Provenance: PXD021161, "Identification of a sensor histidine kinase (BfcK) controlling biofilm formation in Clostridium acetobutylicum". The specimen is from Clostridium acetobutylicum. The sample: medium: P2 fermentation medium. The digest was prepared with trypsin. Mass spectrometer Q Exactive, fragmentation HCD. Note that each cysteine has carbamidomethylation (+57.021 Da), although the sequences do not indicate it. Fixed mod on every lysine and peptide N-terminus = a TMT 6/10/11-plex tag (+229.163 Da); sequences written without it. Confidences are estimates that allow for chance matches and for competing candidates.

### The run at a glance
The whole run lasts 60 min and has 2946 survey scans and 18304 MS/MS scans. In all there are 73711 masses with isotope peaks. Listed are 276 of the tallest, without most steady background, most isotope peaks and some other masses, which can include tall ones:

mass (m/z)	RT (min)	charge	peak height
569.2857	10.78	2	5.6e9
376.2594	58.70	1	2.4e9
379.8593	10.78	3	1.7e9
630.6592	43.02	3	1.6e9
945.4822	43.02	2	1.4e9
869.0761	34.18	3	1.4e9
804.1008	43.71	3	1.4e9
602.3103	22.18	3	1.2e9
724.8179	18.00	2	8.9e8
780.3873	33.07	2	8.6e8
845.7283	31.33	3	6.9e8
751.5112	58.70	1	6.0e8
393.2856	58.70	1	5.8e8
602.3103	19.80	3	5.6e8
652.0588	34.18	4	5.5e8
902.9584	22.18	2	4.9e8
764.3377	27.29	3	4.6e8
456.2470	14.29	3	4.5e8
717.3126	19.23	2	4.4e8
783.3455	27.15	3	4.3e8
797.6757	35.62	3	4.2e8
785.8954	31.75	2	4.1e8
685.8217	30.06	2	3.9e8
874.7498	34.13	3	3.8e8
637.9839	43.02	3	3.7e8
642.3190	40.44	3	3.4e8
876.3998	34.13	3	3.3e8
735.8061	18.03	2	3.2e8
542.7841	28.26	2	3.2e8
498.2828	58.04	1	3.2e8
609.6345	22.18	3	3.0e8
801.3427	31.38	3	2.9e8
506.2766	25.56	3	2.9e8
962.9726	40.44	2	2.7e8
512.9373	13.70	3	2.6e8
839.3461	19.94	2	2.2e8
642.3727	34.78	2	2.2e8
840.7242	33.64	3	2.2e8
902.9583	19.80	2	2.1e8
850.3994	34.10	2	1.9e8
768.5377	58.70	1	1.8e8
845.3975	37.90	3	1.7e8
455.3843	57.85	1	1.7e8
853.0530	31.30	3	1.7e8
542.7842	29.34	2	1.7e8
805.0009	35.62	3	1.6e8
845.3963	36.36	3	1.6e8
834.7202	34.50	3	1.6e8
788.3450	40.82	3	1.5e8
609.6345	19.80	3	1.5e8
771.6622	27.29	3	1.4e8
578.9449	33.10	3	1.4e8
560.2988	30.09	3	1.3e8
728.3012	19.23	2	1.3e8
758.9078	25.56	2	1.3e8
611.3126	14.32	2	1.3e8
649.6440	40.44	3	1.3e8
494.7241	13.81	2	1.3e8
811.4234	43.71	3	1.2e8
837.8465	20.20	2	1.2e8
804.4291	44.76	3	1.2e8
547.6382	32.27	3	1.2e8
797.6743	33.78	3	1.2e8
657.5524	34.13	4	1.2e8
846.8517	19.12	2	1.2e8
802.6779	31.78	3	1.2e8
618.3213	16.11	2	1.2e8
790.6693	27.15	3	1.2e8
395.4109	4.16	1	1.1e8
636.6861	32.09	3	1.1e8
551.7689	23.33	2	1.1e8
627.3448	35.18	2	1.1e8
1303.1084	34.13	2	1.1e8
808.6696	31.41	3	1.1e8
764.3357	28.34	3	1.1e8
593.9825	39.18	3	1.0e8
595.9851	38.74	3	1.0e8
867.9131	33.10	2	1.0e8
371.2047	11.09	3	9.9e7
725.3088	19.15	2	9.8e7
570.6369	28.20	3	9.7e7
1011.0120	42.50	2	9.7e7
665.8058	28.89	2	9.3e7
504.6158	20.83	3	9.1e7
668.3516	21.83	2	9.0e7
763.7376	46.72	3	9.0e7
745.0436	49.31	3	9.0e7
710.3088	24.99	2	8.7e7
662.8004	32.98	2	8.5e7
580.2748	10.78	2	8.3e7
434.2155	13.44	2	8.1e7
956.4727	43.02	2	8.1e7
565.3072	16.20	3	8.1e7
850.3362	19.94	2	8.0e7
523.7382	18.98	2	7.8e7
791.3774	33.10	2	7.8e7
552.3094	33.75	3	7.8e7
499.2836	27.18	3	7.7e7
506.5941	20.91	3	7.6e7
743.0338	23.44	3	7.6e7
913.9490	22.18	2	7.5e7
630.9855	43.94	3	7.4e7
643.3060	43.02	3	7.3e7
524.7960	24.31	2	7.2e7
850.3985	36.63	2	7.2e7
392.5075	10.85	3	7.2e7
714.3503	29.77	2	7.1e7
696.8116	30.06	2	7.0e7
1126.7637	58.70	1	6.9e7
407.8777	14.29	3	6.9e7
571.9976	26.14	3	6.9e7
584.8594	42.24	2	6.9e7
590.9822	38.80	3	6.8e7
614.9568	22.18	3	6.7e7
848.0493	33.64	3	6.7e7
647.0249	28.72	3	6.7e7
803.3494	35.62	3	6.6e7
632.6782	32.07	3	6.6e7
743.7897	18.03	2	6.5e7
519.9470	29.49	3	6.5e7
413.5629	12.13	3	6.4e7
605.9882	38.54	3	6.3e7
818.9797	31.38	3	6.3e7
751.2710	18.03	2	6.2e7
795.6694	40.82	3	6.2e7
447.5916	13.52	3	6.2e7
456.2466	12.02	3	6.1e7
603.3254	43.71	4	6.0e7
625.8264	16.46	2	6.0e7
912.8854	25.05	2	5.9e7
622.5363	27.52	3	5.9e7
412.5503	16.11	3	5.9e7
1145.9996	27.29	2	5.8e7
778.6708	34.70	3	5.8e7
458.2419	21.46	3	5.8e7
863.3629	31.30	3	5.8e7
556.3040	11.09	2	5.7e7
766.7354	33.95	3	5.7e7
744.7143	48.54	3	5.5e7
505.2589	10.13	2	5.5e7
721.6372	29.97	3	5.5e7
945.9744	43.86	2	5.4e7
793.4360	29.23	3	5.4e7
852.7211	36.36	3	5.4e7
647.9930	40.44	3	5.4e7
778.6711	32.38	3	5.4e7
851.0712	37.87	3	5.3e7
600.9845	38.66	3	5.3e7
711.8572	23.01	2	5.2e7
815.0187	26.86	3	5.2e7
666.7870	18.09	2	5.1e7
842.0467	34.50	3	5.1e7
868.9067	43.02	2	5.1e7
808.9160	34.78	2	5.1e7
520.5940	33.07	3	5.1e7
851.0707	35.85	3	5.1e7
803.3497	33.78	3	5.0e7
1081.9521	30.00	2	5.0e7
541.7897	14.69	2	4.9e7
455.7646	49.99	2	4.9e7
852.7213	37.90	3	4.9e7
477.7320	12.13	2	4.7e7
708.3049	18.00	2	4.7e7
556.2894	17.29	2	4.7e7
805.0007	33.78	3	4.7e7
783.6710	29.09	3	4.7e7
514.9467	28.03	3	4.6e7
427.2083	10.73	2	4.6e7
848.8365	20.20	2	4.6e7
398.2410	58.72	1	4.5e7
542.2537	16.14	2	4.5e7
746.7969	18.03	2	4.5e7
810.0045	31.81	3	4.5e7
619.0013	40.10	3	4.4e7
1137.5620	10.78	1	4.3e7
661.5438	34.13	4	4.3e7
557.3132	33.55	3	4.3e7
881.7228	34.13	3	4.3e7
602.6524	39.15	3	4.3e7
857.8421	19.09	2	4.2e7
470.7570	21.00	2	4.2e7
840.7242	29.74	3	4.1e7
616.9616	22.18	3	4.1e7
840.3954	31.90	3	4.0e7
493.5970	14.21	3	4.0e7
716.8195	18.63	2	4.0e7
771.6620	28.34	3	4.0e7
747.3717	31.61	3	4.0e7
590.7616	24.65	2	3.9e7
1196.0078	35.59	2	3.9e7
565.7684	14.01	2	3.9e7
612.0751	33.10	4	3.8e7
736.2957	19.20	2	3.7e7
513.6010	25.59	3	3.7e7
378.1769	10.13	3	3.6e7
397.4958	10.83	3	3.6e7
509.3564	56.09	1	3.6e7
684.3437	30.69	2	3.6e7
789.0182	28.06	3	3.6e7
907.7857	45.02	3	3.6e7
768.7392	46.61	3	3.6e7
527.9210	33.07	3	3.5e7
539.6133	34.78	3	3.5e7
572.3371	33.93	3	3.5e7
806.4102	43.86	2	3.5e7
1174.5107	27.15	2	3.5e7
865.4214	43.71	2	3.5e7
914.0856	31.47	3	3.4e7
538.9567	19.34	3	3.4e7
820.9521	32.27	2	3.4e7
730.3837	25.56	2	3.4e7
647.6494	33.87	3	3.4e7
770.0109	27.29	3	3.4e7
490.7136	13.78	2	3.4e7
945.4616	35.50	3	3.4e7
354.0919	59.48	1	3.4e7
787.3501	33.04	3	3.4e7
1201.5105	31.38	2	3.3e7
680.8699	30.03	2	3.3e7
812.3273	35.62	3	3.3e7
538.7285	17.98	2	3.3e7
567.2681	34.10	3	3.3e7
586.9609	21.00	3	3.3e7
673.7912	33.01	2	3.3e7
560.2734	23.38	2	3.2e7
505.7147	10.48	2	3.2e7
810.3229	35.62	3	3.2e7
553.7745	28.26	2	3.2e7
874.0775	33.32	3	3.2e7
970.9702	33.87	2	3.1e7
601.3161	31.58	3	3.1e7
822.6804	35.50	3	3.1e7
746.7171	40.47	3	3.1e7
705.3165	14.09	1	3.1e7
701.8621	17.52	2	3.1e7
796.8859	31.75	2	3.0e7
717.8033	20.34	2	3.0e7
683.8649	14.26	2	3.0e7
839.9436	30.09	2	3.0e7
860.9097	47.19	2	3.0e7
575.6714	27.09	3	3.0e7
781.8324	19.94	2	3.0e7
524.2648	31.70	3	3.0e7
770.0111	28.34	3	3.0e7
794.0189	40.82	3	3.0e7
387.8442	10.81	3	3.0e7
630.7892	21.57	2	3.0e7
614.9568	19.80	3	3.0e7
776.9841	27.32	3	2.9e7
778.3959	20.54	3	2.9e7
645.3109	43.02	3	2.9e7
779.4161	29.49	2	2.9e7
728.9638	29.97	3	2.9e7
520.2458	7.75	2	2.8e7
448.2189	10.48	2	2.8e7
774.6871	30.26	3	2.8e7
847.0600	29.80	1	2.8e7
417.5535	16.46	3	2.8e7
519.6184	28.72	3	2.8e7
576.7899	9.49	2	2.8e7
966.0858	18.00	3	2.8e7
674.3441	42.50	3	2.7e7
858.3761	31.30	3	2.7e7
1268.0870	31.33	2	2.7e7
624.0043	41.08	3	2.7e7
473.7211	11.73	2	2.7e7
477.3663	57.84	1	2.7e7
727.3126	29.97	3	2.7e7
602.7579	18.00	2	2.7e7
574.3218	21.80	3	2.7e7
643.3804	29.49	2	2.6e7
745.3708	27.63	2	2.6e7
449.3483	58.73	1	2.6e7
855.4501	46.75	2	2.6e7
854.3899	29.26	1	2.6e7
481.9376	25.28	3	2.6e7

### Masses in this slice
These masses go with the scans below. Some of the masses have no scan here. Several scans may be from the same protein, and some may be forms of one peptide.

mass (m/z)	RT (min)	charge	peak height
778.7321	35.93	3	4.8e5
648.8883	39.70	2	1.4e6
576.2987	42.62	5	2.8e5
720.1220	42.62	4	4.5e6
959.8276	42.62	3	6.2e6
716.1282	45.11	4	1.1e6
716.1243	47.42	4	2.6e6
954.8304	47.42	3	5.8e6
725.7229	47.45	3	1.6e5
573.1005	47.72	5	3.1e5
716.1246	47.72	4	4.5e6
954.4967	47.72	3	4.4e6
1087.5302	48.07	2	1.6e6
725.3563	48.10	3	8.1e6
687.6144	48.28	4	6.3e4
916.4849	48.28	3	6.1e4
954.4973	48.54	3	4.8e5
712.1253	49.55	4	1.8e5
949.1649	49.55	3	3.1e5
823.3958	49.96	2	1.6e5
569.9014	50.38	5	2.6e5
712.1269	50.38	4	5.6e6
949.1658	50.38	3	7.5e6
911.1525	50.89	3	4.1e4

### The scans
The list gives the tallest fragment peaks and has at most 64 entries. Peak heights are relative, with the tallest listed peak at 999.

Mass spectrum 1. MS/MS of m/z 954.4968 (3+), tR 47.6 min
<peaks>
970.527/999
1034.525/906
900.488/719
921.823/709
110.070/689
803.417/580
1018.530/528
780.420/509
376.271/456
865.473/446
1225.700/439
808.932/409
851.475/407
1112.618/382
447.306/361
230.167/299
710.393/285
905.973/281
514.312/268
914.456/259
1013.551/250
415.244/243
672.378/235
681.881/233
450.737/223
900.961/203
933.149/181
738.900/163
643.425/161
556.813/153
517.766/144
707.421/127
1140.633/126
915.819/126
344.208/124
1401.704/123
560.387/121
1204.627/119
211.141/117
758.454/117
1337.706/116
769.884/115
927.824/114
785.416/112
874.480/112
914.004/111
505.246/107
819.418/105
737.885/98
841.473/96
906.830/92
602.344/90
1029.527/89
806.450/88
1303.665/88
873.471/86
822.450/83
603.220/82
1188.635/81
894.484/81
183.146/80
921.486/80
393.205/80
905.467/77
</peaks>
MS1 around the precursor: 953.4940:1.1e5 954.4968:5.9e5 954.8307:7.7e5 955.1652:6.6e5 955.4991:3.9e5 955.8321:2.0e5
Peak annotations:
Imm-H: 110.070
internal-PL-CO: 183.146
internal-PL: 211.141
tag ion: 230.167
b1: 344.208
y1: 376.271
b2: 415.244
y2: 447.306
b3: 514.312
y7^2+: 517.766
y3: 560.387
y4-CH4SO: 643.425
b5: 672.378
b11^2+: 681.881
y4: 707.421
b12^2+: 710.393
b13^2+: 738.900
y5-CH4SO: 758.454
y13-H3PO4^2+: 769.884
b14-H3PO4^2+: 780.420
b6: 803.417
b15-H3PO4^2+: 808.932
y5: 822.450
b16-H3PO4^2+: 865.473
y6-CH4SO: 873.471
b17-H3PO4^2+: 914.004
b16^2+: 914.456
prec-H3PO4^3+: 921.823
prec-CH4SO^3+: 933.149
y7-CH4SO: 970.527
b8: 1013.551
y7: 1034.525
b9: 1112.618
y9-CH4SO: 1140.633
y9: 1204.627
b10: 1225.700
y12-H3PO4: 1401.704
Peptide candidates: {"NAVGTMPLVLHGGT(ph)GIPDDM(ox)IAK": "99%"}
Source protein: Fructose-bisphosphate aldolase (CA_C0827, Q97KT9)

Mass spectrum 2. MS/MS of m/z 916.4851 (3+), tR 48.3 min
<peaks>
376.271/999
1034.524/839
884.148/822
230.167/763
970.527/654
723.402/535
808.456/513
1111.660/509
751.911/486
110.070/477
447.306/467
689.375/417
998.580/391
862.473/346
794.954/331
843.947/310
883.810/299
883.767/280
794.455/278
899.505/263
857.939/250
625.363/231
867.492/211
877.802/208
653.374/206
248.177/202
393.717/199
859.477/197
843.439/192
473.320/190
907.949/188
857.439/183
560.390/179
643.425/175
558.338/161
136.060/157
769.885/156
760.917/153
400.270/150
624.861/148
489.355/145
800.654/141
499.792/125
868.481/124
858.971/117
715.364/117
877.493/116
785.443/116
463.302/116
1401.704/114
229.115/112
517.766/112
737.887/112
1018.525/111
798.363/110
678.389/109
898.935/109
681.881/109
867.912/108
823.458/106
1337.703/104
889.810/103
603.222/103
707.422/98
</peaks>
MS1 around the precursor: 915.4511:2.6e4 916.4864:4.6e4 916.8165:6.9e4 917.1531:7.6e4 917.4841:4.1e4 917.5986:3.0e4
Compared with scan 1, the neutral mass is about 114.04 Da lighter. Shared peaks include scan 1's y1, y2, y3, y4, y7 and y7^2+. Moved by the same mass: scan 1's b3 to 400.270 (b2 here), b5 to 558.338 (b4 here), b6 to 689.375 (b5 here), b8 to 899.505 (b7 here), b9 to 998.580 (b8 here).
Peak annotations:
Imm-H: 110.070
tag ion: 230.167
y1: 376.271
b2: 400.270
y2: 447.306
y7^2+: 517.766
b4: 558.338
y3: 560.390
b10^2+: 624.861
y4-CH4SO: 643.425
b11^2+: 653.374
b12^2+: 681.881
b5: 689.375
y4: 707.422
b13-H3PO4^2+: 723.402
b14-H3PO4^2+: 751.911
y13-H3PO4^2+: 769.885
b15-H3PO4^2+: 808.456
b15^2+: 857.439
b15^2+ 13C: 857.939
prec-H3PO4^3+: 883.810
prec-H3PO4^3+ 13C: 884.148
b7: 899.505
y7-CH4SO: 970.527
b8: 998.580
y7: 1034.524
b9: 1111.660
y12-H3PO4: 1401.704
Peptide candidates: {"AVGTMPLVLHGGT(ph)GIPDDM(ox)IAK": "99%"}
Source protein: Fructose-bisphosphate aldolase (CA_C0827, Q97KT9)

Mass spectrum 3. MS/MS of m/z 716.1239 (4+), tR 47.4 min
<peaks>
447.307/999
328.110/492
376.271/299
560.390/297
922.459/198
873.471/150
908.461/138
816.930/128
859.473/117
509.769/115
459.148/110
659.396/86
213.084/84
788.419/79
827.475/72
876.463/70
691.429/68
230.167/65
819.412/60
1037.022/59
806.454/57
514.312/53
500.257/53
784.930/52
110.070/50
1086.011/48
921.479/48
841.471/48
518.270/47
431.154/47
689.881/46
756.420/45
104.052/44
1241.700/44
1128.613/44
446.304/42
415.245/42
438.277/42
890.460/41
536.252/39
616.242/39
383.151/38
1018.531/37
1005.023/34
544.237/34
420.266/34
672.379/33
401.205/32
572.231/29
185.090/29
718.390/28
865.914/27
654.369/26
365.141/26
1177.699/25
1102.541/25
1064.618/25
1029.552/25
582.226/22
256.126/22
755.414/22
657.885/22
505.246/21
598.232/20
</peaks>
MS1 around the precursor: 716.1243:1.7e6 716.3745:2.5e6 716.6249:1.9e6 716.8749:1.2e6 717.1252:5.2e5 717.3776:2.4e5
Same neutral mass as scan 1, at another charge and at about the same time. A modification may sit on another residue here, which would move the fragments between the two sites. Recurring here: that scan's b2, b3, b5, y1, y2 and y3.
Peak annotations:
Imm-M: 104.052
Imm-H: 110.070
internal-PD-CO: 185.090
internal-PD: 213.084
tag ion: 230.167
internal-PDD: 328.110
y1: 376.271
b2: 415.245
y2: 447.307
internal-PDDM: 459.148
y7^2+: 509.769
b3: 514.312
y3: 560.390
internal-PDDMI: 572.231
b5-H2O: 654.369
b5: 672.379
b11^2+: 689.881
y4: 691.429
b12^2+: 718.390
b6-CH4SO: 755.414
b14-H3PO4^2+: 788.419
y5: 806.454
b15-H3PO4^2+: 816.930
b6: 819.412
b15^2+: 865.914
b16-H3PO4^2+: 873.471
y6: 921.479
b16^2+: 922.459
y7: 1018.531
b8: 1029.552
b19-H3PO4^2+: 1037.022
b9-CH4SO: 1064.618
b19^2+: 1086.011
b20-H3PO4^2+: 1102.541
b9: 1128.613
b10-CH4SO: 1177.699
b10: 1241.700
Peptide candidates: {"NAVGTM(ox)PLVLHGGT(ph)GIPDDMIAK": "99%"}
Source protein: Fructose-bisphosphate aldolase (CA_C0827, Q97KT9)

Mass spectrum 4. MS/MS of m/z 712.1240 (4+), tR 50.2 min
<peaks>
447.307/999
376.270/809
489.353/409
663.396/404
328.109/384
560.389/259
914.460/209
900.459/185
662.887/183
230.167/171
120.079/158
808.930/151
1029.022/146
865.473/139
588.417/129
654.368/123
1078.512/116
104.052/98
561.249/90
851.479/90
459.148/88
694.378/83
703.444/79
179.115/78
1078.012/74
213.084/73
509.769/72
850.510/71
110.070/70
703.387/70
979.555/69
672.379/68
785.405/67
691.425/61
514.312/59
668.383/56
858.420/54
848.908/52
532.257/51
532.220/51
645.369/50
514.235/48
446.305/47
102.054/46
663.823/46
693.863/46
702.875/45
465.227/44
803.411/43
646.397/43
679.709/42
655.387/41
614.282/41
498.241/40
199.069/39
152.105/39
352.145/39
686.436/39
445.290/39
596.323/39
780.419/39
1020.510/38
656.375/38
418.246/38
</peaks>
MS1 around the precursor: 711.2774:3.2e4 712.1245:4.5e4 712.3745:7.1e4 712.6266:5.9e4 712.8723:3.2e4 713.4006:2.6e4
Against scan 3, the neutral mass is about 16.00 Da lighter. The peaks in common include scan 3's b3, b5, y1, y2, y3, y4 and y7^2+. Shifted by that mass, divided by the ion's charge: scan 3's b6 to 803.411, b16^2+ to 914.460, b19^2+ to 1078.012.
Peak annotations:
Imm-M: 104.052
Imm-H: 110.070
internal-PD: 213.084
tag ion: 230.167
internal-PDD: 328.109
y1: 376.270
y2: 447.307
internal-PDDM: 459.148
y7^2+: 509.769
b3: 514.312
y3: 560.389
b5-H2O: 654.368
b5: 672.379
y4: 691.425
b14-H3PO4^2+: 780.419
b6-H2O: 785.405
b6: 803.411
b15-H3PO4^2+: 808.930
b15-H2O^2+: 848.908
b16-H3PO4^2+: 865.473
b16^2+: 914.460
b19-H3PO4^2+: 1029.022
b19^2+: 1078.012
b19^2+ 13C: 1078.512
Peptide candidates: {"NAVGTMPLVLHGGT(ph)GIPDDMIAK": "90%"}
Source protein: Fructose-bisphosphate aldolase (CA_C0827, Q97KT9)

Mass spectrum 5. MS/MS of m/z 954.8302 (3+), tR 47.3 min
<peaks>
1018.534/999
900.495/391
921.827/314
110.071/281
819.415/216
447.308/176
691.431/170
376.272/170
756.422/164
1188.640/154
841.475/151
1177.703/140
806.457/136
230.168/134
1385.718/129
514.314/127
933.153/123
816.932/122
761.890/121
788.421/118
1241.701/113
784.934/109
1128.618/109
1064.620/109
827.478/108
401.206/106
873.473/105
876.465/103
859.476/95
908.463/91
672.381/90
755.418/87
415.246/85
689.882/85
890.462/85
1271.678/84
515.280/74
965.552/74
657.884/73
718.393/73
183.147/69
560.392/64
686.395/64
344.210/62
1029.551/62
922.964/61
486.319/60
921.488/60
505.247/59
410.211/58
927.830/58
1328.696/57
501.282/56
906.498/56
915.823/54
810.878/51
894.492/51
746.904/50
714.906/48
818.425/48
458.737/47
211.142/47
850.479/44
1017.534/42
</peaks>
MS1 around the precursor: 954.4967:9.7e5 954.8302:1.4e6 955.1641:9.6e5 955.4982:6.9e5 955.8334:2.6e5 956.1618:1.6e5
Peak annotations:
Imm-H: 110.071
internal-PL-CO: 183.147
internal-PL: 211.142
tag ion: 230.168
b1: 344.210
y1: 376.272
b2: 415.246
y2: 447.308
a3: 486.319
b3: 514.314
y3: 560.392
b5: 672.381
b11^2+: 689.882
y4: 691.431
b12^2+: 718.393
b13^2+: 746.904
b6-CH4SO: 755.418
b6-CH4SO 13C: 756.422
y13-H3PO4^2+: 761.890
b14-H3PO4^2+: 788.421
y5: 806.457
y13^2+: 810.878
b15-H3PO4^2+: 816.932
y14-H3PO4^2+: 818.425
b6: 819.415
b16-H3PO4^2+: 873.473
y6: 921.488
prec-H3PO4^3+: 921.827
prec-CH4SO^3+: 933.153
b8-CH4SO: 965.552
y7: 1018.534
b8: 1029.551
b9-CH4SO: 1064.620
b9: 1128.618
b10-CH4SO: 1177.703
y9: 1188.640
b10: 1241.701
y10-H3PO4: 1271.678
y11-H3PO4: 1328.696
y12-H3PO4: 1385.718
Peptide candidates: {"NAVGTM(ox)PLVLHGGT(ph)GIPDDMIAK via the M+1 peak": "99%"}
Source protein: Fructose-bisphosphate aldolase (CA_C0827, Q97KT9)

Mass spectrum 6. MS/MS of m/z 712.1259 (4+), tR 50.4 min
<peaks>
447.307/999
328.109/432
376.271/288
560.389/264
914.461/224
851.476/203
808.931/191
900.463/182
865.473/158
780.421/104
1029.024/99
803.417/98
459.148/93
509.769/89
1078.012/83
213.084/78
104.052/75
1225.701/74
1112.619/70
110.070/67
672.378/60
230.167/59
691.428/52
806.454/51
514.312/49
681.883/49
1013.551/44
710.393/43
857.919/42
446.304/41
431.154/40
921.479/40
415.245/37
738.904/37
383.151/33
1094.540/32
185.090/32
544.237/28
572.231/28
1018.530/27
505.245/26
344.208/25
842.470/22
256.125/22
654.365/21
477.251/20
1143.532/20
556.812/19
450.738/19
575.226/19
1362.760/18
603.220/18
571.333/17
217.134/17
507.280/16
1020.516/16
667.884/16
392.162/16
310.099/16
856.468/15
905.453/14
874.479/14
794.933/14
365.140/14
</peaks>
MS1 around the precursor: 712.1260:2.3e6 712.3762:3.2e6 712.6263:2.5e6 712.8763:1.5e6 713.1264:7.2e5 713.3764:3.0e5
Same precursor as scan 4 and at about the same time. The peaks in common include that scan's b6, b16^2+, b19^2+, y1, y2, y3, y4 and y7^2+.
Peak annotations:
Imm-M: 104.052
Imm-H: 110.070
internal-PD-CO: 185.090
internal-PD: 213.084
tag ion: 230.167
internal-PDD: 328.109
b1: 344.208
y1: 376.271
b2: 415.245
y2: 447.307
internal-PDDM: 459.148
y7^2+: 509.769
b3: 514.312
y3: 560.389
b4: 571.333
internal-PDDMI: 572.231
b5-H2O: 654.365
b5: 672.378
b11^2+: 681.883
y4: 691.428
b12^2+: 710.393
b13^2+: 738.904
b14-H3PO4^2+: 780.421
b6: 803.417
y5: 806.454
b15-H3PO4^2+: 808.931
b15^2+: 857.919
b16-H3PO4^2+: 865.473
b7: 900.463
b16-H2O^2+: 905.453
b16^2+: 914.461
y6: 921.479
b8: 1013.551
y7: 1018.530
b19-H3PO4^2+: 1029.024
b19^2+: 1078.012
b20-H3PO4^2+: 1094.540
b9: 1112.619
b20^2+: 1143.532
b10: 1225.701
b11: 1362.760
Peptide candidates: {"NAVGTMPLVLHGGT(ph)GIPDDMIAK": "99%"}
Source protein: Fructose-bisphosphate aldolase (CA_C0827, Q97KT9)

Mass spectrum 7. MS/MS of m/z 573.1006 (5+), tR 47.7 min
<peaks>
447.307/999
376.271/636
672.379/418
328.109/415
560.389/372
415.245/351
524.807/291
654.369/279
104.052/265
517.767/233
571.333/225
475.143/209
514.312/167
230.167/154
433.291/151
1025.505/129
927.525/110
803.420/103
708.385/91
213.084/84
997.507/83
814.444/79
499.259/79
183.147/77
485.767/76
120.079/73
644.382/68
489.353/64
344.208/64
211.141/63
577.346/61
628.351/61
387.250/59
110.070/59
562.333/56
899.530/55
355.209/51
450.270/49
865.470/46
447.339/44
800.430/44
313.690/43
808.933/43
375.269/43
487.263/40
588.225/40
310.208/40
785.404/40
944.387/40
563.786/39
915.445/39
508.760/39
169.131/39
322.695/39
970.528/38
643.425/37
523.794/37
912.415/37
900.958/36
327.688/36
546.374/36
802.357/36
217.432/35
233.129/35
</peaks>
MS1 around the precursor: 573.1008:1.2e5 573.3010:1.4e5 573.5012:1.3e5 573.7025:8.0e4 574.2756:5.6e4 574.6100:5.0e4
The same neutral mass as scan 3, in a different charge state and at about the same time. A modification may sit on another residue here, which would move the fragments between the two sites. The peaks in common include that scan's b2, b3, b5, y1, y2 and y3.
Peak annotations:
Imm-M: 104.052
Imm-H: 110.070
internal-PL-CO: 183.147
internal-PL: 211.141
internal-PD: 213.084
tag ion: 230.167
internal-PLV: 310.208
internal-PDD: 328.109
b1: 344.208
y1: 376.271
a2: 387.250
b2: 415.245
y2: 447.307
internal-PDDM(ox): 475.143
y7-CH4SO^2+: 485.767
y7-H2O^2+: 508.760
b3: 514.312
y7^2+: 517.767
y3: 560.389
b4: 571.333
internal-PDDM(ox)I: 588.225
y4-CH4SO: 643.425
a5: 644.382
b5-H2O: 654.369
b5: 672.379
b6-H2O: 785.404
b6: 803.420
b15-H3PO4^2+: 808.933
b16-H3PO4^2+: 865.470
y7-CH4SO: 970.528
Peptide candidates: {"NAVGTMPLVLHGGT(ph)GIPDDM(ox)IAK": "98%"}
Source protein: Fructose-bisphosphate aldolase (CA_C0827, Q97KT9)

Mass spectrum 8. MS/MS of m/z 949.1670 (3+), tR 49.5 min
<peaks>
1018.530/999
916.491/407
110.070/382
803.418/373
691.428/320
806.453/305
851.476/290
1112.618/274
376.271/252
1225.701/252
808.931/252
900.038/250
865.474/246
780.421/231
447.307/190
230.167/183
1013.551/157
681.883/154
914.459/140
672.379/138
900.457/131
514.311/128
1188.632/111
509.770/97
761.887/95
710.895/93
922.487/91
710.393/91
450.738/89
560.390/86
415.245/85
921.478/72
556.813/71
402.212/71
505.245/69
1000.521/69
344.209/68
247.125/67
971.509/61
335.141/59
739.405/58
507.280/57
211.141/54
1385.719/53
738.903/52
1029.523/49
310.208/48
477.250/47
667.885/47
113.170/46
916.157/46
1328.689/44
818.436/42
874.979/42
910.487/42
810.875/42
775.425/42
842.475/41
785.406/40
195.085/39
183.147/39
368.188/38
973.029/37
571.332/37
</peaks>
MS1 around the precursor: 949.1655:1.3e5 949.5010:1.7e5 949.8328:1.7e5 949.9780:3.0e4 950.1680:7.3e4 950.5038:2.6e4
Same neutral mass as scan 6, in a different charge state. Shared peaks include that scan's y1, y2, y3, y4, y5, y6, y7 and y7^2+.
Peak annotations:
Imm-H: 110.070
internal-PL-CO: 183.147
internal-HG: 195.085
internal-PL: 211.141
tag ion: 230.167
internal-PLV: 310.208
b1: 344.209
y1: 376.271
b2: 415.245
y2: 447.307
y7^2+: 509.770
b3: 514.311
y3: 560.390
b4: 571.332
b5: 672.379
b11^2+: 681.883
y4: 691.428
b12^2+: 710.393
b12^2+ 13C: 710.895
b13^2+: 738.903
b13^2+ 13C: 739.405
y13-H3PO4^2+: 761.887
a6: 775.425
b14-H3PO4^2+: 780.421
b6-H2O: 785.406
b6: 803.418
y5: 806.453
b15-H3PO4^2+: 808.931
y13^2+: 810.875
y14-H3PO4^2+: 818.436
b16-H3PO4^2+: 865.474
b16^2+: 914.459
prec-H3PO4^3+: 916.491
y6: 921.478
b18-H3PO4^2+: 971.509
y17-H3PO4^2+: 973.029
y7-H2O: 1000.521
b8: 1013.551
y7: 1018.530
b9: 1112.618
y9: 1188.632
b10: 1225.701
y11-H3PO4: 1328.689
y12-H3PO4: 1385.719
Peptide candidates: {"NAVGTMPLVLHGGT(ph)GIPDDMIAK": "99%"}
Source protein: Fructose-bisphosphate aldolase (CA_C0827, Q97KT9)

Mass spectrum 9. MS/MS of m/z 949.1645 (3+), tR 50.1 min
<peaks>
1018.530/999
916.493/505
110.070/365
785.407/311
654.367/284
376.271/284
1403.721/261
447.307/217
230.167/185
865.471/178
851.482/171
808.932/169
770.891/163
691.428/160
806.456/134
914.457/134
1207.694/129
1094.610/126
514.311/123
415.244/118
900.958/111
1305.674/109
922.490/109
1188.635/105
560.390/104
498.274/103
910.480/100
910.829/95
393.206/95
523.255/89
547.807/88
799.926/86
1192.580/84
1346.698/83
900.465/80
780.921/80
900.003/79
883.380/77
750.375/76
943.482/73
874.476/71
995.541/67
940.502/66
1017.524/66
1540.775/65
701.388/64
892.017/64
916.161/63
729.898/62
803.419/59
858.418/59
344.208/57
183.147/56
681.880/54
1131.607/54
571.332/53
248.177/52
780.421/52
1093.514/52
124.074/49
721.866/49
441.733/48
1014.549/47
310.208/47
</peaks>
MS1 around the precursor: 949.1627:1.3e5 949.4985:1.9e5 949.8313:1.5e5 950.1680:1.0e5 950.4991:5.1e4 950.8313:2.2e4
The same neutral mass as scan 6, in a different charge state and at about the same time. A modification may sit on another residue here, which would move the fragments between the two sites. The peaks in common include that scan's b4, b16^2+, y1, y2, y3, y4, y5 and y7.
Peak annotations:
Imm-H: 110.070
tag ion: 230.167
internal-PLV: 310.208
b1: 344.208
y1: 376.271
b2: 415.244
y2: 447.307
b3: 514.311
y3: 560.390
b4: 571.332
b5-H3PO4: 654.367
y4: 691.428
b12-H3PO4^2+: 701.388
b11^2+: 721.866
b13-H3PO4^2+: 729.898
b12^2+: 750.375
y13^2+: 770.891
b14-H3PO4^2+: 780.421
b14-H3PO4^2+ 13C: 780.921
b6-H3PO4: 785.407
y5: 806.456
b15-H3PO4^2+: 808.932
b16-H3PO4^2+: 865.471
b6: 883.380
b16^2+: 914.457
prec-H3PO4^3+: 916.493
prec-NH3^3+: 943.482
b8-H3PO4: 995.541
y7: 1018.530
b8: 1093.514
b9-H3PO4: 1094.610
y8: 1131.607
y9: 1188.635
b9: 1192.580
b10-H3PO4: 1207.694
b10: 1305.674
y11: 1346.698
y12: 1403.721
y13: 1540.775
Peptide candidates: {"NAVGT(ph)MPLVLHGGTGIPDDMIAK": "99%"}
Source protein: Fructose-bisphosphate aldolase (CA_C0827, Q97KT9)

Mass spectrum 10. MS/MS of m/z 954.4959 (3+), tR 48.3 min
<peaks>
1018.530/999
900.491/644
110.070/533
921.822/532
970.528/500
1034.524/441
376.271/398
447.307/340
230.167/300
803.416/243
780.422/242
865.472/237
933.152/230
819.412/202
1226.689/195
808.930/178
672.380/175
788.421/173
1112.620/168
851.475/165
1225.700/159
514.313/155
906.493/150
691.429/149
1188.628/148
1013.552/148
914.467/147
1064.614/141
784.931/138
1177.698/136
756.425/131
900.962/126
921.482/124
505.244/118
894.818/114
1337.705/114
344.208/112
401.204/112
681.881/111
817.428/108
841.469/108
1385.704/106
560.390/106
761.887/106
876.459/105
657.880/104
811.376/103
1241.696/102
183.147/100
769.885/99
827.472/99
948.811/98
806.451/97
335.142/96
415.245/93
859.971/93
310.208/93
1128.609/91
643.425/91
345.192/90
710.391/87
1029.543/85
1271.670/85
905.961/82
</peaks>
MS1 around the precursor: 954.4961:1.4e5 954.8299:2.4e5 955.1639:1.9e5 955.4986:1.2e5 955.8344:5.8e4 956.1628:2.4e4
The same neutral mass as scan 3, at another charge. Recurring here: scan 3's b10, y1, y2, y3, y4, y5, y6 and y7.
Peak annotations:
Imm-H: 110.070
tag ion: 230.167
internal-PLV: 310.208
b1: 344.208
y1: 376.271
b2: 415.245
y2: 447.307
b3: 514.313
y3: 560.390
b5: 672.380
y4: 691.429
y13-H3PO4^2+: 761.887
b14-H3PO4^2+: 788.421
y5: 806.451
b6: 819.412
y6: 921.482
prec-H3PO4^3+: 921.822
prec-CH4SO^3+: 933.152
prec-NH3^3+: 948.811
y7: 1018.530
b8: 1029.543
b9-CH4SO: 1064.614
b9: 1128.609
b10-CH4SO: 1177.698
y9: 1188.628
b10: 1241.696
y10-H3PO4: 1271.670
y12-H3PO4: 1385.704
Peptide candidates: {"NAVGTM(ox)PLVLHGGT(ph)GIPDDMIAK": "60%", "NAVGTMPLVLHGGT(ph)GIP(ox)DDMIAK": "30%"}
Same sequence; the site is what is uncertain.
Source protein: Fructose-bisphosphate aldolase (CA_C0827, Q97KT9)

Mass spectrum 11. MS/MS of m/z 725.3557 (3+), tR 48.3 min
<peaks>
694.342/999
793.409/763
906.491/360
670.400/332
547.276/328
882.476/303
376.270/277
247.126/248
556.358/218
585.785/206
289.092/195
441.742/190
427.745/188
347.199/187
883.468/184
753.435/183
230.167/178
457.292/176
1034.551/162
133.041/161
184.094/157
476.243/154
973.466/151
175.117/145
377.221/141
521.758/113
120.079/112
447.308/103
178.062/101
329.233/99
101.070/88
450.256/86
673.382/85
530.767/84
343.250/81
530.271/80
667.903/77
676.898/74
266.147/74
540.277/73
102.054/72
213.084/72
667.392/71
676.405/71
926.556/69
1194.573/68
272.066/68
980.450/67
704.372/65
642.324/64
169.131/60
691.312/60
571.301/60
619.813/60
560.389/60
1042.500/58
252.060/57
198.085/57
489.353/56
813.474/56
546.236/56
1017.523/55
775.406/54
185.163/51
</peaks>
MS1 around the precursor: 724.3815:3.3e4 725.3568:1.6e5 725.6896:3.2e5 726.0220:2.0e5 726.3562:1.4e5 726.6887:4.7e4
Peak annotations:
Imm-Q: 101.070
Imm-E: 102.054
Imm-F: 120.079
Imm-C(cam): 133.041
y1: 175.117
tag ion: 230.167
internal-CQ: 289.092
b1: 343.250
y3: 347.199
b2: 457.292
y4: 476.243
y5: 547.276
b3: 556.358
b4: 670.400
y6: 694.342
b5-H3PO4: 753.435
y7-H2O: 775.406
y7: 793.409
b6-H3PO4: 882.476
y8: 906.491
b6: 980.450
y9-NH3: 1017.523
y9: 1034.551
b7-H3PO4: 1042.500
y10: 1194.573
Peptide candidates: {"INVNT(ph)ECQLVFAEATR": "99%"}
Source protein: Fructose-bisphosphate aldolase (CA_C0827, Q97KT9)

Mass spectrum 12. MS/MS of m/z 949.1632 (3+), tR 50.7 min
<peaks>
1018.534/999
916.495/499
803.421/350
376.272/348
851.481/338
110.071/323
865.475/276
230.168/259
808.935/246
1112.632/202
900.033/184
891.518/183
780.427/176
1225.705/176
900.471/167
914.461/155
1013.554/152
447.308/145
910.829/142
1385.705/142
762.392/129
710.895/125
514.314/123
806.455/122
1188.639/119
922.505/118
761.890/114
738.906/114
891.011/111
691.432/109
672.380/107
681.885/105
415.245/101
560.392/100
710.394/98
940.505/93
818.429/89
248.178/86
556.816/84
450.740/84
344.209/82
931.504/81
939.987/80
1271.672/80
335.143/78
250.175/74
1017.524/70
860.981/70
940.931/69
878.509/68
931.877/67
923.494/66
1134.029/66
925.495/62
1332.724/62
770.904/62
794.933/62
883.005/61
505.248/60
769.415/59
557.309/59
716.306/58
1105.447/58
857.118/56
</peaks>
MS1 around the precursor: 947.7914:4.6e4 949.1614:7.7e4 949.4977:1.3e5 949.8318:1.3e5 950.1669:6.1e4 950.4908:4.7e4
Same neutral mass as scan 4, in a different charge state and at about the same time. Shared peaks include that scan's b3, b5, b6, b16^2+, y1, y2, y3 and y4.
Peak annotations:
Imm-H: 110.071
tag ion: 230.168
b1: 344.209
y1: 376.272
b2: 415.245
y2: 447.308
b3: 514.314
y8-H2O^2+: 557.309
y3: 560.392
b5: 672.380
b11^2+: 681.885
y4: 691.432
b12^2+: 710.394
b12^2+ 13C: 710.895
b13^2+: 738.906
y13-H3PO4^2+: 761.890
y13-H3PO4^2+ 13C: 762.392
b14-H3PO4^2+: 780.427
b6: 803.421
y5: 806.455
b15-H3PO4^2+: 808.935
y14-H3PO4^2+: 818.429
b16-H3PO4^2+: 865.475
b7: 900.471
b16^2+: 914.461
prec-H3PO4^3+: 916.495
b8: 1013.554
y7: 1018.534
b9: 1112.632
y9: 1188.639
b10: 1225.705
y10-H3PO4: 1271.672
y12-H3PO4: 1385.705
Peptide candidates: {"NAVGTMPLVLHGGT(ph)GIPDDMIAK": "99%"}
Source protein: Fructose-bisphosphate aldolase (CA_C0827, Q97KT9)

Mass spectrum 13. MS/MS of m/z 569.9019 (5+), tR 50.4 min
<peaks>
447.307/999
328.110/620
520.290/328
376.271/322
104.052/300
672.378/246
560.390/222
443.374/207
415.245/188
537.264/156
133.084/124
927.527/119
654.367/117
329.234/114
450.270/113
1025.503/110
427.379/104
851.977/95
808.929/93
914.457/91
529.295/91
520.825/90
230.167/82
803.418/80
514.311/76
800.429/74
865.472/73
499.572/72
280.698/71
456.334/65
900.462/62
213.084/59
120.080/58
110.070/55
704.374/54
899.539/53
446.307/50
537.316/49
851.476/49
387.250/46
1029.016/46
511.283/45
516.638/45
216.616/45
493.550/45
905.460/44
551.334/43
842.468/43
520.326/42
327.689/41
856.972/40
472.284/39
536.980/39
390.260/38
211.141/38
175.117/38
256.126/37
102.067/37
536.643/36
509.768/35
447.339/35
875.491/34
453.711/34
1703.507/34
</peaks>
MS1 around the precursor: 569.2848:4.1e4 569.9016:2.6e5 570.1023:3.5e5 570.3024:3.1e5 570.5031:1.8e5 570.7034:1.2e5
Same neutral mass as scan 6, at another charge and at about the same time. Recurring here: scan 6's b5, b6, b7, b16^2+, y1, y2, y3 and y7^2+.
Peak annotations:
Imm-M: 104.052
Imm-H: 110.070
internal-PL: 211.141
internal-PD: 213.084
tag ion: 230.167
y3^2+: 280.698
internal-PDD: 328.110
y1: 376.271
a2: 387.250
b2: 415.245
y2: 447.307
y7^2+: 509.768
b3: 514.311
y3: 560.390
b5-H2O: 654.367
b5: 672.378
b6: 803.418
b15-H3PO4^2+: 808.929
b16-H3PO4^2+: 865.472
b7: 900.462
b16-H2O^2+: 905.460
b16^2+: 914.457
b19-H3PO4^2+: 1029.016
Peptide candidates: {"NAVGTMPLVLHGGT(ph)GIPDDMIAK": "90%"}
Source protein: Fructose-bisphosphate aldolase (CA_C0827, Q97KT9)

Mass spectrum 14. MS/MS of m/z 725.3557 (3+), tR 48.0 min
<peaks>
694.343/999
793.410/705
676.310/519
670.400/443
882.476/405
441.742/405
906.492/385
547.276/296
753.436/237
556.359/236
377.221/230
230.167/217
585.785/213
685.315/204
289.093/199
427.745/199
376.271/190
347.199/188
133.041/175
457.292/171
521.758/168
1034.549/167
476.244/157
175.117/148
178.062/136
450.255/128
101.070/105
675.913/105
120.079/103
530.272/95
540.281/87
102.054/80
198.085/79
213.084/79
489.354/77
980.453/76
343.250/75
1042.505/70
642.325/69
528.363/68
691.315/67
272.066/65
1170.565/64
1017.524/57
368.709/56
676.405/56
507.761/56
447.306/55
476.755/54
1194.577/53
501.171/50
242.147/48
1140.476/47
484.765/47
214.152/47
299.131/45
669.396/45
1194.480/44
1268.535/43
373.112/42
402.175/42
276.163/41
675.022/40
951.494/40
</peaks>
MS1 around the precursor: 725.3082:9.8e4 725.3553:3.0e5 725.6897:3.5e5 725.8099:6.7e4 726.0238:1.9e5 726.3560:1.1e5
Same precursor as scan 11 and at about the same time. Recurring here: that scan's y3, y4, y5, y6, y7, y8, y9 and y10.
Peak annotations:
Imm-Q: 101.070
Imm-E: 102.054
Imm-F: 120.079
Imm-C(cam): 133.041
y1: 175.117
internal-QL-CO: 214.152
tag ion: 230.167
internal-QL: 242.147
y2: 276.163
internal-CQ: 289.093
b1: 343.250
y3: 347.199
internal-CQL: 402.175
b2: 457.292
y4: 476.244
a3: 528.363
y5: 547.276
b3: 556.359
b4: 670.400
y6: 694.343
b5-H3PO4: 753.436
y7: 793.410
b6-H3PO4: 882.476
y8: 906.492
b6: 980.453
y9-NH3: 1017.524
y9: 1034.549
b7-H3PO4: 1042.505
b7: 1140.476
b8-H3PO4: 1170.565
y10: 1194.577
b8: 1268.535
Peptide candidates: {"INVNT(ph)ECQLVFAEATR": "99%"}
Source protein: Fructose-bisphosphate aldolase (CA_C0827, Q97KT9)

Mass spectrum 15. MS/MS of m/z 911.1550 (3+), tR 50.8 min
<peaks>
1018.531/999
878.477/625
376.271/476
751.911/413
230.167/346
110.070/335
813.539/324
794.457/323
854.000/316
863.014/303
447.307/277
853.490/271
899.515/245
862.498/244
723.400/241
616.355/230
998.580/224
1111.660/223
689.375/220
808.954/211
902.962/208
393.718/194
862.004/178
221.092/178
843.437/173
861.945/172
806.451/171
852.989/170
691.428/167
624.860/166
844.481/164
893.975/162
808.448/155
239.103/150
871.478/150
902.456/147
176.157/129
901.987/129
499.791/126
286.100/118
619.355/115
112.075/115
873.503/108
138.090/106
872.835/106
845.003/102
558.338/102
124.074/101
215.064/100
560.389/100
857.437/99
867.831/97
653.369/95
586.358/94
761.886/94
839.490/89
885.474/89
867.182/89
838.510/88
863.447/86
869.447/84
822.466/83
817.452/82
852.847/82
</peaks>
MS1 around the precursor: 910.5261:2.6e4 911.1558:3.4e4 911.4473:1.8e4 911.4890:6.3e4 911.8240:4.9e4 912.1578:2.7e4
Against scan 2, this peptide measures about 15.99 Da lighter. Recurring here: scan 2's b8, b9, b10^2+, b11^2+, b15^2+, y1, y2 and y3. Shifted by that mass: scan 2's y4 to 691.428, y7 to 1018.531.
Peak annotations:
Imm-H: 110.070
tag ion: 230.167
y1: 376.271
y2: 447.307
b4: 558.338
y3: 560.389
b10^2+: 624.860
b11^2+: 653.369
b5: 689.375
y4: 691.428
b13-H3PO4^2+: 723.400
b14-H3PO4^2+: 751.911
y13-H3PO4^2+: 761.886
y5: 806.451
b15-H3PO4^2+: 808.448
b15-H3PO4^2+ 13C: 808.954
b15^2+: 857.437
prec-H3PO4^3+: 878.477
b7: 899.515
b8: 998.580
y7: 1018.531
b9: 1111.660
Peptide candidates: {"AVGTMPLVLHGGT(ph)GIPDDMIAK": "90%"}
Source protein: Fructose-bisphosphate aldolase (CA_C0827, Q97KT9)

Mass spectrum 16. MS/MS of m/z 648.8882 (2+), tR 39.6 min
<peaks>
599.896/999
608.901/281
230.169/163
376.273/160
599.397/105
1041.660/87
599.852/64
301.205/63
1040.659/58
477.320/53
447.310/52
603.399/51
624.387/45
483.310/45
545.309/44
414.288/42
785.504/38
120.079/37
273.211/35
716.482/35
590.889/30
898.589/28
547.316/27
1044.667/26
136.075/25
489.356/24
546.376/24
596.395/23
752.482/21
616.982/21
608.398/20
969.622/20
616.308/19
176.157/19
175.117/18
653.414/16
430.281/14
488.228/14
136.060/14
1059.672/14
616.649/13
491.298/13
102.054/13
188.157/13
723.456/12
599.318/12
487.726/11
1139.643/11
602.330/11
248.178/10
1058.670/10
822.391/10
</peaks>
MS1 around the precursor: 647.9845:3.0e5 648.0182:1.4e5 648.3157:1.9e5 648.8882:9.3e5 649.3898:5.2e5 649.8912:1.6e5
Peak annotations:
tag ion: 230.169
a1: 273.211
b1: 301.205
y1: 376.273
b2: 414.288
y2-NH3: 430.281
y2: 447.310
b3-H3PO4: 483.310
y3: 546.376
b4-H3PO4: 596.395
prec-H3PO4^2+: 599.896
y4: 603.399
b5-H3PO4: 653.414
y5: 716.482
b6-H3PO4: 752.482
y6-H3PO4: 785.504
y7-H3PO4: 898.589
Peptide candidates: {"AIS(ph)LGVAK": "99%"}
Source protein: Fructose-bisphosphate aldolase (CA_C0827, Q97KT9)

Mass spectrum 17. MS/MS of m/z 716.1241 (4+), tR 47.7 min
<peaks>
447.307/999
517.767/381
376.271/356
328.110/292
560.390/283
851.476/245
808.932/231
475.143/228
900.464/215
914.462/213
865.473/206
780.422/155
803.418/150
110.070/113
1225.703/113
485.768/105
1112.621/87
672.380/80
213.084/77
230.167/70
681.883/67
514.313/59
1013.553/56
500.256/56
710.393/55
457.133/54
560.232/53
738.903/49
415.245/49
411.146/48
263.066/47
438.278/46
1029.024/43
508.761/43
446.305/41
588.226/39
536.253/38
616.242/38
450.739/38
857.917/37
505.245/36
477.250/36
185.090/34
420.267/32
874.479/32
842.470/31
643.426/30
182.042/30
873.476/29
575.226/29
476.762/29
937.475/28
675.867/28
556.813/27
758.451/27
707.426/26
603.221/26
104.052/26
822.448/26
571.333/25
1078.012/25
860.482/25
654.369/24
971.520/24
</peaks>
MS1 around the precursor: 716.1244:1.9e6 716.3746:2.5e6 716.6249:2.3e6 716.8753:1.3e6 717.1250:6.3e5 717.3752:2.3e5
The same neutral mass as scan 7, at another charge and at about the same time. Recurring here: that scan's b3, b4, b5, b6, y1, y2, y3 and y7^2+.
Peak annotations:
Imm-M: 104.052
Imm-H: 110.070
internal-PD-CO: 185.090
internal-PD: 213.084
tag ion: 230.167
internal-DM(ox): 263.066
internal-PDD: 328.110
y1: 376.271
b2: 415.245
y2: 447.307
internal-PDDM(ox): 475.143
y7-CH4SO^2+: 485.768
y7-H2O^2+: 508.761
b3: 514.313
y7^2+: 517.767
y3: 560.390
b4: 571.333
internal-PDDM(ox)I: 588.226
y4-CH4SO: 643.426
b5-H2O: 654.369
b5: 672.380
b11^2+: 681.883
y4: 707.426
b12^2+: 710.393
b13^2+: 738.903
y5-CH4SO: 758.451
b14-H3PO4^2+: 780.422
b6: 803.418
b15-H3PO4^2+: 808.932
y5: 822.448
b15^2+: 857.917
b16-H3PO4^2+: 865.473
y6-CH4SO: 873.476
y6-CH4SO 13C: 874.479
b7: 900.464
b16^2+: 914.462
y6: 937.475
b18-H3PO4^2+: 971.520
b8: 1013.553
b19-H3PO4^2+: 1029.024
b19^2+: 1078.012
b9: 1112.621
b10: 1225.703
Peptide candidates: {"NAVGTMPLVLHGGT(ph)GIPDDM(ox)IAK": "99%"}
Source protein: Fructose-bisphosphate aldolase (CA_C0827, Q97KT9)

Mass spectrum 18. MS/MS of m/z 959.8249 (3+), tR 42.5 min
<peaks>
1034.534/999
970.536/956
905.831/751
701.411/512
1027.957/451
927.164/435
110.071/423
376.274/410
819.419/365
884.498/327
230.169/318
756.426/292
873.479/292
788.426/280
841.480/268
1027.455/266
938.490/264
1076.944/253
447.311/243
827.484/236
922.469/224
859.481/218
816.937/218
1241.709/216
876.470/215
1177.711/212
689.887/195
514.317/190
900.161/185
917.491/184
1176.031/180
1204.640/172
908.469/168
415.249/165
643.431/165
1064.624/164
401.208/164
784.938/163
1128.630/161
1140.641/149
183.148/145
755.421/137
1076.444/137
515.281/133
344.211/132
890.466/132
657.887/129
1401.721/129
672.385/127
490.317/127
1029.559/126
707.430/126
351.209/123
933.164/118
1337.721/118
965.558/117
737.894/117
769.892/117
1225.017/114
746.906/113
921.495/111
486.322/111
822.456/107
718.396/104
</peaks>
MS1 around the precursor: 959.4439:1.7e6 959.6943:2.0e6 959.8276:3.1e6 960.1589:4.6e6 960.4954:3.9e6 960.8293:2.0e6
Compared with scan 1, the neutral mass is about 15.98 Da heavier. The peaks in common include scan 1's b3, b5, y1, y2, y4, y5, y7 and y9. Moved by the same mass, divided by the ion's charge: that scan's b6 to 819.419, b10 to 1241.709, b11^2+ to 689.887, b12^2+ to 718.396, b13^2+ to 746.906.
Peak annotations:
Imm-H: 110.071
tag ion: 230.169
b1: 344.211
y1: 376.274
b2: 415.249
y2: 447.311
a3: 486.322
b3: 514.317
y4-CH4SO: 643.431
b5: 672.385
b11^2+: 689.887
y4: 707.430
b12^2+: 718.396
b13^2+: 746.906
b6-CH4SO: 755.421
y13-H3PO4^2+: 769.892
b14-H3PO4^2+: 788.426
b15-H3PO4^2+: 816.937
b6: 819.419
y5: 822.456
b16-H3PO4^2+: 873.479
b16^2+: 922.469
prec-H3PO4^3+: 927.164
prec-CH4SO^3+: 938.490
b8-CH4SO: 965.558
y7-CH4SO: 970.536
b8: 1029.559
y7: 1034.534
b9-CH4SO: 1064.624
b9: 1128.630
y9-CH4SO: 1140.641
b10-CH4SO: 1177.711
y9: 1204.640
b10: 1241.709
y12-H3PO4: 1401.721
Peptide candidates: {"NAVGTM(ox)PLVLHGGT(ph)GIPDDM(ox)IAK": "99%"}
Source protein: Fructose-bisphosphate aldolase (CA_C0827, Q97KT9)

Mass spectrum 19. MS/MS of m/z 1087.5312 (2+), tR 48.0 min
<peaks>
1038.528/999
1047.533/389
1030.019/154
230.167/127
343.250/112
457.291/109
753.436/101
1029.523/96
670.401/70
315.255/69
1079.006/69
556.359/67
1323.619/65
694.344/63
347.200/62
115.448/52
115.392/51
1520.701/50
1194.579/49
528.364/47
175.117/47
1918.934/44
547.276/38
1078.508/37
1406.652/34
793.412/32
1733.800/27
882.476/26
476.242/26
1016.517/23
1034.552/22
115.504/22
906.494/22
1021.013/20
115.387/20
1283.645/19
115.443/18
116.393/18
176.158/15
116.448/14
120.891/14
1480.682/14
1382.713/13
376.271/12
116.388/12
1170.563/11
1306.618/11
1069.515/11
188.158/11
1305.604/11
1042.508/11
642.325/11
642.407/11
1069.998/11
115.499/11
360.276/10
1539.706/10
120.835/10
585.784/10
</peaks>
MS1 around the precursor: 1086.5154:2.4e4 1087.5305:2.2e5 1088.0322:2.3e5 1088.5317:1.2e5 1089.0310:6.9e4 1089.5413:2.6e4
The same neutral mass as scan 11, at another charge and at about the same time. Shared peaks include that scan's y3, y4, y5, y6, y7, y8, y9 and y10.
Peak annotations:
y1: 175.117
tag ion: 230.167
a1: 315.255
b1: 343.250
y3: 347.200
b2: 457.291
y4: 476.242
a3: 528.364
y5: 547.276
b3: 556.359
a4: 642.407
b4: 670.401
y6: 694.344
b5-H3PO4: 753.436
y7: 793.412
b6-H3PO4: 882.476
y8: 906.494
y9: 1034.552
prec-H3PO4^2+: 1038.528
b7-H3PO4: 1042.508
prec-H2O^2+: 1078.508
prec-NH3^2+: 1079.006
b8-H3PO4: 1170.563
y10: 1194.579
b9-H3PO4: 1283.645
y11-H2O: 1305.604
y11-H2O 13C: 1306.618
y11: 1323.619
b10-H3PO4: 1382.713
y12-H3PO4: 1406.652
b10: 1480.682
y13-H3PO4: 1520.701
y15-H3PO4: 1733.800
Peptide candidates: {"INVNT(ph)ECQLVFAEATR": "99%"}
Source protein: Fructose-bisphosphate aldolase (CA_C0827, Q97KT9)

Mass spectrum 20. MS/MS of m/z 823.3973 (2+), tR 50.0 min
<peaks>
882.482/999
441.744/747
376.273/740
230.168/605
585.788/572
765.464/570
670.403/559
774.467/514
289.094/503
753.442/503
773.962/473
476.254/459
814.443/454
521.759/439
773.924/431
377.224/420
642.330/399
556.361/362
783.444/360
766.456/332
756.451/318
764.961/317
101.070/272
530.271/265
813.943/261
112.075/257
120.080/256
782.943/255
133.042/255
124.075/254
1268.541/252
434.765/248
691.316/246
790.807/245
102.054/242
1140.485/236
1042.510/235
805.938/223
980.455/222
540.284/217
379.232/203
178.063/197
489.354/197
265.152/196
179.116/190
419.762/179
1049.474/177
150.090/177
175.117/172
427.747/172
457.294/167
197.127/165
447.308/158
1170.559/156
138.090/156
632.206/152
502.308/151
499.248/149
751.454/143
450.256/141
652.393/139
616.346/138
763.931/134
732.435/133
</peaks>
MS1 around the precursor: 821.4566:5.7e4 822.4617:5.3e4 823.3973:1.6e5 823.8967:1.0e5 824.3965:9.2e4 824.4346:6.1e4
Against scan 11, the neutral mass is about 528.27 Da lighter. Recurring here: scan 11's b2, b3, b4 and b6. Shifted by that mass: scan 11's y7 to 265.152 (y2 here).
Peak annotations:
Imm-Q: 101.070
Imm-E: 102.054
Imm-F: 120.080
Imm-C(cam): 133.042
tag ion: 230.168
y2: 265.152
b2: 457.294
b3: 556.361
b4-H2O: 652.393
b4: 670.403
b5-H3PO4: 753.442
b6-H3PO4: 882.482
b6: 980.455
b7-H3PO4: 1042.510
b7: 1140.485
b8-H3PO4: 1170.559
b8: 1268.541
Peptide candidates: {"INVNT(ph)ECQLVF": "99%"}
Source protein: Fructose-bisphosphate aldolase (CA_C0827, Q97KT9)

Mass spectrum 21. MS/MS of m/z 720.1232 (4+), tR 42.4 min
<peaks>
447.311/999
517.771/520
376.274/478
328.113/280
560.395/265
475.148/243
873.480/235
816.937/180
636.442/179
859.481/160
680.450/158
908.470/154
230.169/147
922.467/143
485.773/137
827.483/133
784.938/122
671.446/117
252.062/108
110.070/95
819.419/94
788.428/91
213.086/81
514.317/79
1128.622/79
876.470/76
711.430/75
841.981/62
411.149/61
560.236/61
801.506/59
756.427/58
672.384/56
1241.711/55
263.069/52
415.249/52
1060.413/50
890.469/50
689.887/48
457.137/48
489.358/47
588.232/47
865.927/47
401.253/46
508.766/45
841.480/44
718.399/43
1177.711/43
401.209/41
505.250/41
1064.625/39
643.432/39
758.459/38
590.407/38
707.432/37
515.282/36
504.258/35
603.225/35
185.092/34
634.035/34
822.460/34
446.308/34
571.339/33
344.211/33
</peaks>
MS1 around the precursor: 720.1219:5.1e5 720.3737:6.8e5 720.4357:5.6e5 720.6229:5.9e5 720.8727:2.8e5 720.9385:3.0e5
Same neutral mass as scan 18, at another charge and at about the same time. The peaks in common include that scan's b10, b11^2+, b12^2+, b16^2+, y1, y2, y4 and y5.
Peak annotations:
Imm-H: 110.070
internal-PD-CO: 185.092
internal-PD: 213.086
tag ion: 230.169
internal-DM(ox): 263.069
internal-PDD: 328.113
b1: 344.211
y1: 376.274
b2: 415.249
y2: 447.311
internal-PDDM(ox): 475.148
y7-CH4SO^2+: 485.773
y7-H2O^2+: 508.766
b3: 514.317
y7^2+: 517.771
y3: 560.395
b4: 571.339
internal-PDDM(ox)I: 588.232
y4-CH4SO: 643.432
b5: 672.384
b11^2+: 689.887
y4: 707.432
b12^2+: 718.399
y5-CH4SO: 758.459
b14-H3PO4^2+: 788.428
b15-H3PO4^2+: 816.937
b6: 819.419
y5: 822.460
b15^2+: 865.927
b16-H3PO4^2+: 873.480
b16^2+: 922.467
b9-CH4SO: 1064.625
b9: 1128.622
b10-CH4SO: 1177.711
b10: 1241.711
Peptide candidates: {"NAVGTM(ox)PLVLHGGT(ph)GIPDDM(ox)IAK": "99%"}
Source protein: Fructose-bisphosphate aldolase (CA_C0827, Q97KT9)

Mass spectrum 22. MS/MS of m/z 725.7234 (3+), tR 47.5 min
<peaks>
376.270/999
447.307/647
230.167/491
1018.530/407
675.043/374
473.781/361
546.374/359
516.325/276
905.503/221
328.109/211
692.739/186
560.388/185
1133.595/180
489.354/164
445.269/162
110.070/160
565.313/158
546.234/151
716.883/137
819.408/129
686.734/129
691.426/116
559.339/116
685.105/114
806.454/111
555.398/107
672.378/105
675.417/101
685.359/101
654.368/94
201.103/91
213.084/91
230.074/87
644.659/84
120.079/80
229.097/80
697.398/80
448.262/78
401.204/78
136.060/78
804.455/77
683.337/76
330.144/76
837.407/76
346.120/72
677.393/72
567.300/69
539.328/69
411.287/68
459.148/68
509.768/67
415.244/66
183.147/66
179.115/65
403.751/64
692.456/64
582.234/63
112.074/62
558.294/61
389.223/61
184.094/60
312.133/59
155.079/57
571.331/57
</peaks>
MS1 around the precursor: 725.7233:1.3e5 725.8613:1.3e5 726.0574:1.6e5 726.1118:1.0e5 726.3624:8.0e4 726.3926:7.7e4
Compared with scan 15, the neutral mass is about 556.29 Da lighter. Shared peaks include scan 15's y1, y2, y3, y4, y5 and y7.
Peak annotations:
Imm-H: 110.070
tag ion: 230.167
internal-PDD: 328.109
y1: 376.270
b6^2+: 403.751
b7-H3PO4^2+: 445.269
y2: 447.307
internal-PDDM: 459.148
b8-H3PO4^2+: 473.781
y7^2+: 509.768
b3: 555.398
y3: 560.388
y4: 691.426
b4: 692.456
y5: 806.454
y7: 1018.530
Peptide candidates: {"LVLHGGT(ph)GIPDDMIAK": "99%"}
Source protein: Fructose-bisphosphate aldolase (CA_C0827, Q97KT9)

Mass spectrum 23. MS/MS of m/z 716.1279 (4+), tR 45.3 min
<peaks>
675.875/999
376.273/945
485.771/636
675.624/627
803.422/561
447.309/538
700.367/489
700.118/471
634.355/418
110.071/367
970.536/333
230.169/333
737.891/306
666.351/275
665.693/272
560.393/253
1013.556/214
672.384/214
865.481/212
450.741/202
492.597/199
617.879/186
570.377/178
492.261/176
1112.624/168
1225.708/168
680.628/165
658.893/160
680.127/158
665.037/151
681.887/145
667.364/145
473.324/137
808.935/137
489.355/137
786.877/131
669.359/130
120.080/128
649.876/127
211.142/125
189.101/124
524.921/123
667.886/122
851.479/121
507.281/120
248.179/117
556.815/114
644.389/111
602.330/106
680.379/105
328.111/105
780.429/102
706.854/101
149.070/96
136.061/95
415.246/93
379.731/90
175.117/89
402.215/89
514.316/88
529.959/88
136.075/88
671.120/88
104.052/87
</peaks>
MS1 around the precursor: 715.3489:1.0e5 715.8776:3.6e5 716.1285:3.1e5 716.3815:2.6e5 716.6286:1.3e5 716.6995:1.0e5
The same neutral mass as scan 1, at another charge, but 2 min earlier. Recurring here: that scan's b6, b8, b9, b10, b11^2+, y1, y2 and y3.
Peak annotations:
Imm-M: 104.052
Imm-H: 110.071
tag ion: 230.169
internal-PDD: 328.111
y1: 376.273
b2: 415.246
y2: 447.309
b3: 514.316
y3: 560.393
a5: 644.389
b5: 672.384
b11^2+: 681.887
prec-CH4SO^4+: 700.118
prec-CH4SO^4+ 13C: 700.367
b14-H3PO4^2+: 780.429
b6: 803.422
b15-H3PO4^2+: 808.935
b16-H3PO4^2+: 865.481
y7-CH4SO: 970.536
b8: 1013.556
b9: 1112.624
b10: 1225.708
Peptide candidates: {"NAVGTMPLVLHGGT(ph)GIPDDM(ox)IAK": "90%"}
Source protein: Fructose-bisphosphate aldolase (CA_C0827, Q97KT9)

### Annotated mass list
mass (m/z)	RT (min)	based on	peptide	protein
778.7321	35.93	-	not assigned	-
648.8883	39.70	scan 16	AIS(ph)LGVAK	Fructose-bisphosphate aldolase (Q97KT9)
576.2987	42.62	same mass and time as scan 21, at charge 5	NAVGTM(ox)PLVLHGGT(ph)GIPDDM(ox)IAK	Fructose-bisphosphate aldolase (Q97KT9)
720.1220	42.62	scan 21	NAVGTM(ox)PLVLHGGT(ph)GIPDDM(ox)IAK	Fructose-bisphosphate aldolase (Q97KT9)
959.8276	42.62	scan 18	NAVGTM(ox)PLVLHGGT(ph)GIPDDM(ox)IAK	Fructose-bisphosphate aldolase (Q97KT9)
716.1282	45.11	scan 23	NAVGTMPLVLHGGT(ph)GIPDDM(ox)IAK	Fructose-bisphosphate aldolase (Q97KT9)
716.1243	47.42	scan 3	NAVGTM(ox)PLVLHGGT(ph)GIPDDMIAK	Fructose-bisphosphate aldolase (Q97KT9)
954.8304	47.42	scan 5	NAVGTM(ox)PLVLHGGT(ph)GIPDDMIAK via the M+1 peak	Fructose-bisphosphate aldolase (Q97KT9)
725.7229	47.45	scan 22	LVLHGGT(ph)GIPDDMIAK	Fructose-bisphosphate aldolase (Q97KT9)
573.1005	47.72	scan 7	NAVGTMPLVLHGGT(ph)GIPDDM(ox)IAK	Fructose-bisphosphate aldolase (Q97KT9)
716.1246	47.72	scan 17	NAVGTMPLVLHGGT(ph)GIPDDM(ox)IAK	Fructose-bisphosphate aldolase (Q97KT9)
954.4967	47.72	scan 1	NAVGTMPLVLHGGT(ph)GIPDDM(ox)IAK	Fructose-bisphosphate aldolase (Q97KT9)
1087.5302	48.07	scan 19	INVNT(ph)ECQLVFAEATR	Fructose-bisphosphate aldolase (Q97KT9)
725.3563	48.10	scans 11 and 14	INVNT(ph)ECQLVFAEATR	Fructose-bisphosphate aldolase (Q97KT9)
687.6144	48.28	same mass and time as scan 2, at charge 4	AVGTMPLVLHGGT(ph)GIPDDM(ox)IAK	Fructose-bisphosphate aldolase (Q97KT9)
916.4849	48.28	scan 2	AVGTMPLVLHGGT(ph)GIPDDM(ox)IAK	Fructose-bisphosphate aldolase (Q97KT9)
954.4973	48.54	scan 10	NAVGTM(ox)PLVLHGGT(ph)GIPDDMIAK (site uncertain)	Fructose-bisphosphate aldolase (Q97KT9)
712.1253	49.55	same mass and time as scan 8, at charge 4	NAVGTMPLVLHGGT(ph)GIPDDMIAK	Fructose-bisphosphate aldolase (Q97KT9)
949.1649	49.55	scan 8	NAVGTMPLVLHGGT(ph)GIPDDMIAK	Fructose-bisphosphate aldolase (Q97KT9)
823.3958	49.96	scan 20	INVNT(ph)ECQLVF	Fructose-bisphosphate aldolase (Q97KT9)
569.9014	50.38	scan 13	NAVGTMPLVLHGGT(ph)GIPDDMIAK	Fructose-bisphosphate aldolase (Q97KT9)
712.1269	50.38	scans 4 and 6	NAVGTMPLVLHGGT(ph)GIPDDMIAK	Fructose-bisphosphate aldolase (Q97KT9)
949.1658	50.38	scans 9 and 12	NAVGT(ph)MPLVLHGGTGIPDDMIAK	Fructose-bisphosphate aldolase (Q97KT9)
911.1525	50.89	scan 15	AVGTMPLVLHGGT(ph)GIPDDMIAK	Fructose-bisphosphate aldolase (Q97KT9)

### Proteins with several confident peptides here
- Scans 1, 2, 3, 4, 5, 6, 7, 8, 9, 10, 11, 12, 13, 14, 15, 16, 17, 18, 19, 20, 21, 22 and 23: 6 peptides of Fructose-bisphosphate aldolase (CA_C0827, Q97KT9). These scans cover residues 197-243 of its 287 residues.